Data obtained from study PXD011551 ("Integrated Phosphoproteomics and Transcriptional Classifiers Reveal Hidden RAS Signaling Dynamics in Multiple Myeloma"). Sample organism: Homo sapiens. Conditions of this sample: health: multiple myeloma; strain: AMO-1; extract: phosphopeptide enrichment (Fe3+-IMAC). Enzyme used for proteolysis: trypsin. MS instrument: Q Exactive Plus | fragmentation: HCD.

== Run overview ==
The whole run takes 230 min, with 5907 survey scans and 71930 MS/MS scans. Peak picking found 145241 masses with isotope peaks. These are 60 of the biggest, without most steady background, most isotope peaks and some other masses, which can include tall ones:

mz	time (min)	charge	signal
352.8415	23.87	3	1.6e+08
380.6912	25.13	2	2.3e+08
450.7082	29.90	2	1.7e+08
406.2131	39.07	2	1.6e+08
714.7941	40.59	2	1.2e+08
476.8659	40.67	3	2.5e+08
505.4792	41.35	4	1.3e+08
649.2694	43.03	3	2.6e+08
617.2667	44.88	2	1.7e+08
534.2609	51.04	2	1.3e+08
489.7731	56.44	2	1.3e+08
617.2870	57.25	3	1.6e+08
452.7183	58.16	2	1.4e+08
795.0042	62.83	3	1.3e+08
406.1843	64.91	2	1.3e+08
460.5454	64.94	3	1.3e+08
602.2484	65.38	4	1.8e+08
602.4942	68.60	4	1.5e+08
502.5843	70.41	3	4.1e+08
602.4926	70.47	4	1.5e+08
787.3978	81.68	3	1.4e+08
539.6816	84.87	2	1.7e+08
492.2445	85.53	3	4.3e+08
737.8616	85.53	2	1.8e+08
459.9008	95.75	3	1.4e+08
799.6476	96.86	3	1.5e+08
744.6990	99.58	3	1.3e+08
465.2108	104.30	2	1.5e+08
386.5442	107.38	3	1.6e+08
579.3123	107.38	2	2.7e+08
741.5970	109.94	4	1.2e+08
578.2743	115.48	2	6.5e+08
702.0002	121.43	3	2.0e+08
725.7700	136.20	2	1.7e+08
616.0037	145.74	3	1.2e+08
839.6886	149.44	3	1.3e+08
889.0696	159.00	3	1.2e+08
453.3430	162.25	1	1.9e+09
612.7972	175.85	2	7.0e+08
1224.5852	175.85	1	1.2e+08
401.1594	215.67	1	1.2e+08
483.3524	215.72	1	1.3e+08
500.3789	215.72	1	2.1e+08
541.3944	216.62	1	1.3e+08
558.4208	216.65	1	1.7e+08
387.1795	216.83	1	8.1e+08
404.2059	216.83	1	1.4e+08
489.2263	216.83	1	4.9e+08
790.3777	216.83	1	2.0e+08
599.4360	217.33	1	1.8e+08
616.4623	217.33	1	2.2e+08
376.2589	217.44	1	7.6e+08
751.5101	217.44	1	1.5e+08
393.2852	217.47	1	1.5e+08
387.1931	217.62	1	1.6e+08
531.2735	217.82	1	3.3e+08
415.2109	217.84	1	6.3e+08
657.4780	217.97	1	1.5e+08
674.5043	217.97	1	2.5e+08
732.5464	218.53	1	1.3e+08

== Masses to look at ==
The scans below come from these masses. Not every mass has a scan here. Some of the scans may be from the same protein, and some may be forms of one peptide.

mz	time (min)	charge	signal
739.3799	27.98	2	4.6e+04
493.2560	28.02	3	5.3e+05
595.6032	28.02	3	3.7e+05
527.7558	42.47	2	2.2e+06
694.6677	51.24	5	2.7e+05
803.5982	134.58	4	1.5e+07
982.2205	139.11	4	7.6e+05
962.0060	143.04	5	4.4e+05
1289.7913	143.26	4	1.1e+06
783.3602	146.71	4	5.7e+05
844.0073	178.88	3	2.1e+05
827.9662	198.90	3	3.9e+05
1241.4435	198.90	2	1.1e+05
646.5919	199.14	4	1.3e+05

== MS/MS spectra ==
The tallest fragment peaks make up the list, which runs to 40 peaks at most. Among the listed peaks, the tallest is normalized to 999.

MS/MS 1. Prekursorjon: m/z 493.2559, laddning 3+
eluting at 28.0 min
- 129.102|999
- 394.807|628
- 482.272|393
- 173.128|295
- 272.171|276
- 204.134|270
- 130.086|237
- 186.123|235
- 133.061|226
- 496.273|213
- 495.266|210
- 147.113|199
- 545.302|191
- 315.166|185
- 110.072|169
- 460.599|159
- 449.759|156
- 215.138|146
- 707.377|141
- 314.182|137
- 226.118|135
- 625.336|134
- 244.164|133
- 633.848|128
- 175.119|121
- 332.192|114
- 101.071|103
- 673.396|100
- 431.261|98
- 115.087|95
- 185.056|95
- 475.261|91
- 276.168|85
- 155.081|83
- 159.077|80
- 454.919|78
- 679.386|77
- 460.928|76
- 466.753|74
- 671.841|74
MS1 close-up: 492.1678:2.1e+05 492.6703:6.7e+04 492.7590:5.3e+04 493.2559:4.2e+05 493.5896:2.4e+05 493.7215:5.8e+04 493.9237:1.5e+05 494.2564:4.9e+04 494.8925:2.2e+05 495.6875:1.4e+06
Call: LERT(+79.97)PQKNVQGK, 99%
Ions assigned: 147.11: y1, 204.13: y2, 332.19: y3, 431.26: y4, 545.30: y5, 673.40: y6, 449.76: y8++, 129.10: y1-H2O, 130.09: y1-NH3, 186.12: y2-H2O, 314.18: y3-H2O, 315.17: y3-NH3, 633.85: y11-H3PO4++, 482.27: b4-H3PO4, 707.38: b6-H3PO4, 475.26: b8-H3PO4++, 215.14: a2, 460.60: prec-H3PO4+++, 101.07: imm(Q)

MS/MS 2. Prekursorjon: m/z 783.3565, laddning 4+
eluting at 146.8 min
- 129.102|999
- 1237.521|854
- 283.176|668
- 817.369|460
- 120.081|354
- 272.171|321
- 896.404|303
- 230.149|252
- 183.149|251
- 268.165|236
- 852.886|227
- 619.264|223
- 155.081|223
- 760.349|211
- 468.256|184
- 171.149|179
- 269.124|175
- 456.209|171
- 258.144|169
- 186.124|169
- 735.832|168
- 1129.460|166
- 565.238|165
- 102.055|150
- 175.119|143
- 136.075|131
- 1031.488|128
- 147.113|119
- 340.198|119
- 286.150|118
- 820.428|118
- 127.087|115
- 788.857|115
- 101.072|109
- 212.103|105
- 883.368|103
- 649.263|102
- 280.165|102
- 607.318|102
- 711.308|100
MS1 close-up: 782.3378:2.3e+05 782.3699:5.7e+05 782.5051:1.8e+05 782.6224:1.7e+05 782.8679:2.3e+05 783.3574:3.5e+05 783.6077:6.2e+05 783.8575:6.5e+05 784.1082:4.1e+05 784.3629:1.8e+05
Call: RES(+79.97)LTSFGNGPLSAGGPGKPGGGGGGSGSSSMSR, 85%
Ions assigned: 175.12: y1, 711.31: y7, 1237.52: y15, 619.26: y15++, 760.35: y18++, 788.86: y19++, 817.37: y20++, 852.89: y21++, 896.40: y22++, 286.15: b2, 1129.46: b10, 565.24: b10++, 269.12: b2-NH3, 468.26: b4-H3PO4, 649.26: b5-H2O, 883.37: b7-H2O, 1031.49: b10-H3PO4, 127.09: internal GP-CO, 155.08: internal GP, 186.12: internal GK, 212.10: internal GGP, 268.17: internal GPL, 283.18: internal PGK, 340.20: internal GPGK, 102.06: imm(E), 120.08: imm(F)

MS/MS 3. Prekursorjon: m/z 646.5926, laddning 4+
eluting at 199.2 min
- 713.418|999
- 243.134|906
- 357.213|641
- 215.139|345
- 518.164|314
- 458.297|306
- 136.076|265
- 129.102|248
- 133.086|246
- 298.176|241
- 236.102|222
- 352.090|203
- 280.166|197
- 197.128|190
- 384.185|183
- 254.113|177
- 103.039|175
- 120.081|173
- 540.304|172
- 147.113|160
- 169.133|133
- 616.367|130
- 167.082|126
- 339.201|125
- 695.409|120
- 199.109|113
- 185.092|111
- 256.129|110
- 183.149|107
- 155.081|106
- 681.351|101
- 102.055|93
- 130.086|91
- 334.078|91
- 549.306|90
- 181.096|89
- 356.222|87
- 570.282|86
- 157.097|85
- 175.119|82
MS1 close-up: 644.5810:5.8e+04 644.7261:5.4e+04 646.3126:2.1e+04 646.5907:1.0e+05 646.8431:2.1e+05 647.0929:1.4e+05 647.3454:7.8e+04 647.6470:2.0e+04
Call: IEIPVTPTGQSVPSS(+79.97)PSIPGTPTLK, 50% or IEIPVT(+79.97)PTGQSVPSSPSIPGTPTLK, 10% or IEIPVTPTGQSVPSSPS(+79.97)IPGTPTLK, 10% or IEIPVTPTGQSVPS(+79.97)SPSIPGTPTLK, 5%
Ions assigned (top candidate): 147.11: y1, 458.30: y4, 616.37: y6, 713.42: y7, 357.21: y7++, 243.13: b2, 356.22: b3, 129.10: y1-H2O, 130.09: y1-NH3, 695.41: y7-H2O, 540.30: y11-H3PO4++, 215.14: a2, 155.08: internal PG, 157.10: internal PS-CO, 167.08: internal PS-H2O, 169.13: internal PV-CO, 181.10: internal TP-H2O, 185.09: internal PS, 197.13: internal PV, 199.11: internal TP, 256.13: internal PTG, 280.17: internal PVT-H2O, 298.18: internal PVT, 334.08: internal PSS(+79.97)-H2O, 352.09: internal PSS(+79.97), 384.19: internal PTGQ, 102.06: imm(E)

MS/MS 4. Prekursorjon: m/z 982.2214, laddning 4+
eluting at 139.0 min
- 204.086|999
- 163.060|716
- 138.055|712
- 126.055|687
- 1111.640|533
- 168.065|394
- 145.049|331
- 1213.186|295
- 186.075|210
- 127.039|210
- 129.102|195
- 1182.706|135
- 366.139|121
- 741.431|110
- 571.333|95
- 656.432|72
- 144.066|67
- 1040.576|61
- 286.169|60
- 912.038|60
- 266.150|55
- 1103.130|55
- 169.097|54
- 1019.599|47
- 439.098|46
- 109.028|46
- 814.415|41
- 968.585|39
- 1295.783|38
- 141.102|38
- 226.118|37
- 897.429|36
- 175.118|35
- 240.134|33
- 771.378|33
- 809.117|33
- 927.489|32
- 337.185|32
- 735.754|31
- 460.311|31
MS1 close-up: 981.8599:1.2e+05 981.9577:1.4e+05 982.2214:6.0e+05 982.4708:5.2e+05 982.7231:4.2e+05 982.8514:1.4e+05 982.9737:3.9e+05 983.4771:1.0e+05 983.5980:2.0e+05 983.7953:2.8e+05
Call: N(+1702.58)ATLAEQAKLPATEKPVLLSK isolated at M+1, 90%
Ions assigned: 460.31: y4, 656.43: y6, 1182.71: y11, 1295.78: y12, 912.04: y17++, 968.59: y18++, 927.49: b9, 1040.58: b10, 129.10: y1-H2O, 138.06: HexNAc fragment oxonium, 144.07: HexNAc fragment oxonium, 168.07: HexNAc-2H2O oxonium, 186.08: HexNAc-H2O oxonium, 204.09: HexNAc oxonium, 366.14: HexHexNAc oxonium, 741.43: Y0+++, 809.12: Y1+++, 1111.64: Y0++, 1213.19: Y1++, 141.10: internal PA-CO, 169.10: internal PA

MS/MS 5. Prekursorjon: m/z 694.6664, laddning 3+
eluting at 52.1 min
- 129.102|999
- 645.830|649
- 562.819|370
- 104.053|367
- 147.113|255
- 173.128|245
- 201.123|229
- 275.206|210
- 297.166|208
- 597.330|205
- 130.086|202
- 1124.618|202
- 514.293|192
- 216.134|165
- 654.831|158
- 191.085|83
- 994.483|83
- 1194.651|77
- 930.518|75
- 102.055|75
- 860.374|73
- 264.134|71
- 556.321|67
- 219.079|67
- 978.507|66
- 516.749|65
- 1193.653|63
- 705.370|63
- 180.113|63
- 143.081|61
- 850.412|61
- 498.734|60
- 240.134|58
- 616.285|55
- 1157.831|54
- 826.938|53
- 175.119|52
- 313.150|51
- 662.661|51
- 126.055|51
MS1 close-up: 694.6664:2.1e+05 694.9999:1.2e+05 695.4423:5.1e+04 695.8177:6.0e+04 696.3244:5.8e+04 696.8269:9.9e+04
Call: no reliable match

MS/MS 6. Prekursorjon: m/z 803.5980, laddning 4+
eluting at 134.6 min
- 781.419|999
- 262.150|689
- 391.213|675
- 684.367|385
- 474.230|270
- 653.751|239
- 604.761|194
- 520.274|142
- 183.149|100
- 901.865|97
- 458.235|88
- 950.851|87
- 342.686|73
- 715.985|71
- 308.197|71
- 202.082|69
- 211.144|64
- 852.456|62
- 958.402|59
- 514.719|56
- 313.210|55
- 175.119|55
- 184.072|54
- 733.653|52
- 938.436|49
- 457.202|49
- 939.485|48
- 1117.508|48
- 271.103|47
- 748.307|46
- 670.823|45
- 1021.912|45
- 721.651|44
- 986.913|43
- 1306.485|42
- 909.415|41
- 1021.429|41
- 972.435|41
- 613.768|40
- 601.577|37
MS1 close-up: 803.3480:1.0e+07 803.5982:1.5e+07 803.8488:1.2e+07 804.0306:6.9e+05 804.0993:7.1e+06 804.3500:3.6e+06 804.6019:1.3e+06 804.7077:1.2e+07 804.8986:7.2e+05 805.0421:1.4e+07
Call: no peptide assigned

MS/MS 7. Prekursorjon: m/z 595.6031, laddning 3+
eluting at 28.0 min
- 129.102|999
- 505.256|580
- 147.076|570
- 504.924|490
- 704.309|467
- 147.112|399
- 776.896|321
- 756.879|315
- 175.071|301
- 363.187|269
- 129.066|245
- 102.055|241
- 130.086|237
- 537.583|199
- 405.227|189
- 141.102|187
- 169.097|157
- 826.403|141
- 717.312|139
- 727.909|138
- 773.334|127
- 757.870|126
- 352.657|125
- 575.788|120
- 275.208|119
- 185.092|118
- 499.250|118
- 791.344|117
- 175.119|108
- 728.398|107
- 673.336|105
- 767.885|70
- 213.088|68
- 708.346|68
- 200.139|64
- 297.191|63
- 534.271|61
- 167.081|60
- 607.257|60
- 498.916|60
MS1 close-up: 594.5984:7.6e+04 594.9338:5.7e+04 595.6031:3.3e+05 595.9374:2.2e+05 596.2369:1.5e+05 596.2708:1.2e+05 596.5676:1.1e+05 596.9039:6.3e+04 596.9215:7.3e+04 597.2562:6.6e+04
Call: SSPAKKES(+79.97)VSPEDSEK, 70% or SSPAKKESVS(+79.97)PEDSEK, 30%
Ions assigned (top candidate): 147.11: y1, 363.19: y3, 607.26: y5, 704.31: y6, 352.66: y6++, 791.34: y7, 537.58: y14+++, 175.07: b2, 728.40: b7, 129.10: y1-H2O, 130.09: y1-NH3, 773.33: y7-H2O, 708.35: y13-H3PO4++, 756.88: y14-H3PO4++, 147.08: a2, 297.19: internal PAK, 102.06: imm(E)

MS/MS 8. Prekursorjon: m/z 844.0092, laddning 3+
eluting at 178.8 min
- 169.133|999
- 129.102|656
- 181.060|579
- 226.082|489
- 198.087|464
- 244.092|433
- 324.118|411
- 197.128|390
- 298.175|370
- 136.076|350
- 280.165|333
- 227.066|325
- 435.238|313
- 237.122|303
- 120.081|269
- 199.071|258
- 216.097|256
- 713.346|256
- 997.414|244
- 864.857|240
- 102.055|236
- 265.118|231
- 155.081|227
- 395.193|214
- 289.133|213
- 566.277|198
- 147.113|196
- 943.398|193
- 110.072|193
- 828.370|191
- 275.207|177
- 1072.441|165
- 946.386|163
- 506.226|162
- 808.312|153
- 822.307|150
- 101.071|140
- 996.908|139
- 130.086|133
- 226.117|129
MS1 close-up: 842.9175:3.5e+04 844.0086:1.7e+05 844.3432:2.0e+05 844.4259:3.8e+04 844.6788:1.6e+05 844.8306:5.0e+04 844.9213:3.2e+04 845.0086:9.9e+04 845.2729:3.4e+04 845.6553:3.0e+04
Call: QDPVTYIS(+79.97)ETDEEDDFMC(+57.02)KK, 75% or QDPVTYISET(+79.97)DEEDDFMC(+57.02)KK, 25%
Ions assigned (top candidate): 147.11: y1, 275.21: y2, 435.24: y3, 566.28: y4, 713.35: y5, 828.37: y6, 943.40: y7, 1072.44: y8, 244.09: b2, 129.10: y1-H2O, 130.09: y1-NH3, 808.31: y13-H3PO4++, 864.86: y14-H3PO4++, 946.39: y15-H3PO4++, 996.91: y16-H3PO4++, 226.08: b2-H2O, 227.07: b2-NH3, 324.12: b3-NH3, 101.07: a1, 216.10: a2, 169.13: internal PV-CO, 197.13: internal PV, 237.12: internal TY-CO, 265.12: internal TY, 280.17: internal PVT-H2O, 289.13: internal C(+57.02)K, 298.18: internal PVT, 102.06: imm(E), 120.08: imm(F), 136.08: imm(Y), 997.41: y16-H3PO4++ isotope

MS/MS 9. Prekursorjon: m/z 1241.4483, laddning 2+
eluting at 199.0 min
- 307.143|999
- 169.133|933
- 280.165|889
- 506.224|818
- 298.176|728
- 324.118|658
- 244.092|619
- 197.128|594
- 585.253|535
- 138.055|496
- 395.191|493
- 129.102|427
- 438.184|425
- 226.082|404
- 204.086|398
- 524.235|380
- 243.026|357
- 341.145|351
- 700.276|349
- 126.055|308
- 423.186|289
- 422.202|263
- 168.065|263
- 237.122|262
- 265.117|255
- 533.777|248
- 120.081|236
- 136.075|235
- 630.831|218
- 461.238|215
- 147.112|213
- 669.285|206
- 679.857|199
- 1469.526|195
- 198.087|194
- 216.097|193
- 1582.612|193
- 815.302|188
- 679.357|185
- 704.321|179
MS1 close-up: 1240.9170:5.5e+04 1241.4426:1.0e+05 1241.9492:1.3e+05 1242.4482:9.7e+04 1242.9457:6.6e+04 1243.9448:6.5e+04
Call: QDPVTYIS(+79.97)ET(+79.97)DEEDDFMC(+57.02)K, 85% or QDPVTY(+79.97)IS(+79.97)ETDEEDDFMC(+57.02)K, 10% or QDPVTY(+79.97)ISET(+79.97)DEEDDFMC(+57.02)K, 5%
Ions assigned (top candidate): 147.11: y1, 307.14: y2, 438.18: y3, 585.25: y4, 700.28: y5, 815.30: y6, 244.09: b2, 341.15: b3, 704.32: b6, 129.10: y1-H2O, 226.08: b2-H2O, 324.12: b3-NH3, 422.20: b4-H2O, 423.19: b4-NH3, 524.24: b5-NH3, 216.10: a2, 169.13: internal PV-CO, 197.13: internal PV, 237.12: internal TY-CO, 265.12: internal TY, 280.17: internal PVT-H2O, 298.18: internal PVT, 461.24: internal PVTY, 120.08: imm(F), 136.08: imm(Y)

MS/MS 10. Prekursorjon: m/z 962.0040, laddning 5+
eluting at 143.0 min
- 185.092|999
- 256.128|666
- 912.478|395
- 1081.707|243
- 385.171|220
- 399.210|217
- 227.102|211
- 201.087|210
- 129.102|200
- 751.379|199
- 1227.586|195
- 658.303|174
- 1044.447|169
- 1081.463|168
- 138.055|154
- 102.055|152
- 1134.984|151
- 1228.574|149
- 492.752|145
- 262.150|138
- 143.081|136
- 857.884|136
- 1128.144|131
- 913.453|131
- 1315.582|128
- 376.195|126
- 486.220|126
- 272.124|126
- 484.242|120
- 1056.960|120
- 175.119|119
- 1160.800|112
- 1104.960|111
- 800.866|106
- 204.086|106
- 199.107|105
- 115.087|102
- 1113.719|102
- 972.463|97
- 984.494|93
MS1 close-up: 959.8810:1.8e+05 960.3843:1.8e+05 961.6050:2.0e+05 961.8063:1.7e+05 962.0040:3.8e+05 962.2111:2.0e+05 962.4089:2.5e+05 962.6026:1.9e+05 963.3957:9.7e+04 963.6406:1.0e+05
Call: unidentified

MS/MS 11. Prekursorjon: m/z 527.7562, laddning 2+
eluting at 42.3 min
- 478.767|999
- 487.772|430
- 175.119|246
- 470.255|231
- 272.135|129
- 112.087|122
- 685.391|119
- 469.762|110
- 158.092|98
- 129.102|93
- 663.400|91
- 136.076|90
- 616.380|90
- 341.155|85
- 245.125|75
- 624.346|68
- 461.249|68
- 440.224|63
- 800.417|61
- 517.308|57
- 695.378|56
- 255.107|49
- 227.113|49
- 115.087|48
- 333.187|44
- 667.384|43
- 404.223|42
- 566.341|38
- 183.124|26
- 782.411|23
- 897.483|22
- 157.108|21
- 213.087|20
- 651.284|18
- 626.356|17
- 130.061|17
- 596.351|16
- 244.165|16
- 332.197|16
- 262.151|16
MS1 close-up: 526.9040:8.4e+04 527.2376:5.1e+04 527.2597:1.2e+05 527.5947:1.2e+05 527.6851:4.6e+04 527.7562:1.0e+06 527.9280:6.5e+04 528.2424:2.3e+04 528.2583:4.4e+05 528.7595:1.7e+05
Call: RDS(+79.97)VLAASR, 99%
Ions assigned: 175.12: y1, 262.15: y2, 333.19: y3, 404.22: y4, 517.31: y5, 616.38: y6, 272.14: b2, 651.28: b5, 157.11: y1-H2O, 158.09: y1-NH3, 245.13: y2-NH3, 800.42: y8-H3PO4, 255.11: b2-NH3, 341.16: b3-H3PO4, 440.22: b4-H3PO4, 624.35: b6-H3PO4, 695.38: b7-H3PO4, 782.41: b8-H3PO4, 478.77: prec-H3PO4++, 112.09: imm(R-NH3)

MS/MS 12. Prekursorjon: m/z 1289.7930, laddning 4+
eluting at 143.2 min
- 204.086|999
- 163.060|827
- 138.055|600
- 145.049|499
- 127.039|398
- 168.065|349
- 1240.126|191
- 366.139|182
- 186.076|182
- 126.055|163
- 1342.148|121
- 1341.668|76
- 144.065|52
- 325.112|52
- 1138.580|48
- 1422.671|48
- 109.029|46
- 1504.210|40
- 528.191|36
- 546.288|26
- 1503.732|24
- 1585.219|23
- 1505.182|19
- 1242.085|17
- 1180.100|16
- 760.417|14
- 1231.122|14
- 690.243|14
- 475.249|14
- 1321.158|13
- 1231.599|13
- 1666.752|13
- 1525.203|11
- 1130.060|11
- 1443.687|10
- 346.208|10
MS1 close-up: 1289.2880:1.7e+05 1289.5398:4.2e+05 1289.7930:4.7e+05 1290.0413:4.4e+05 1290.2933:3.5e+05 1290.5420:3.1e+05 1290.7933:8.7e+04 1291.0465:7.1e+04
Call: VINETWAWKNATLAEQAK, glycosylated (about 3082 Da of glycan, composition uncertain), taking the precursor as the M+1 isotope peak, 90%
Ions assigned: 346.21: y3, 475.25: y4, 546.29: y5, 760.42: y7, 138.06: HexNAc fragment oxonium, 144.07: HexNAc fragment oxonium, 168.07: HexNAc-2H2O oxonium, 186.08: HexNAc-H2O oxonium, 204.09: HexNAc oxonium, 366.14: HexHexNAc oxonium, 528.19: Hex2HexNAc oxonium, 1138.58: Y1++, 1240.13: Y2++, 1321.16: Y3++

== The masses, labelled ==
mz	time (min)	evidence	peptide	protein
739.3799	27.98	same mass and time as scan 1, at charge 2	LERT(+79.97)PQKNVQGK	RFC1
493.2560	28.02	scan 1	LERT(+79.97)PQKNVQGK	RFC1
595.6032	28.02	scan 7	SSPAKKES(+79.97)VSPEDSEK (site uncertain)	RFC1
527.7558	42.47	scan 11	RDS(+79.97)VLAASR	ITPR1
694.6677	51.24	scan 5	unknown	-
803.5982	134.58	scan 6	unknown	-
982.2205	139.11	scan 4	N(+1702.58)ATLAEQAKLPATEKPVLLSK isolated at M+1	HYOU1
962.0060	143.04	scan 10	unknown	-
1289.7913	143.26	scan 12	VINETWAWKNATLAEQAK, glycosylated (about 3082 Da of glycan, composition uncertain), taking the precursor as the M+1 isotope peak	HYOU1
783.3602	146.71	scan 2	RES(+79.97)LTSFGNGPLSAGGPGKPGGGGGGSGSSSMSR	ITPR1
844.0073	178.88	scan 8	QDPVTYIS(+79.97)ETDEEDDFMC(+57.02)KK (site uncertain)	RFC1
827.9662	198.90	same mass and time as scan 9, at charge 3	QDPVTYIS(+79.97)ET(+79.97)DEEDDFMC(+57.02)K (site uncertain)	RFC1
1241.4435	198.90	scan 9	QDPVTYIS(+79.97)ET(+79.97)DEEDDFMC(+57.02)K (site uncertain)	RFC1
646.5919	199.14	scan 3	IEIPVTPTGQSVPSS(+79.97)PSIPGTPTLK (uncertain)	PCIF1, if the peptide is right

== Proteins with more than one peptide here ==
- Scans 1, 7, 8 and 9: 4 peptides of Replication factor C subunit 1 (RFC1, P35251). These scans cover residues 101-120, 359-374 and 503-514 of its 1148 residues.
- Scans 2 and 11: 2 peptides of Inositol 1,4,5-trisphosphate-gated calcium channel ITPR1 (ITPR1, Q14643). These scans cover residues 1596-1604 and 1762-1795 of its 2758 residues.
- Scans 4 and 12: 2 peptides of Hypoxia up-regulated protein 1 (HYOU1, Q9Y4L1). These scans cover residues 860-889 of its 999 residues.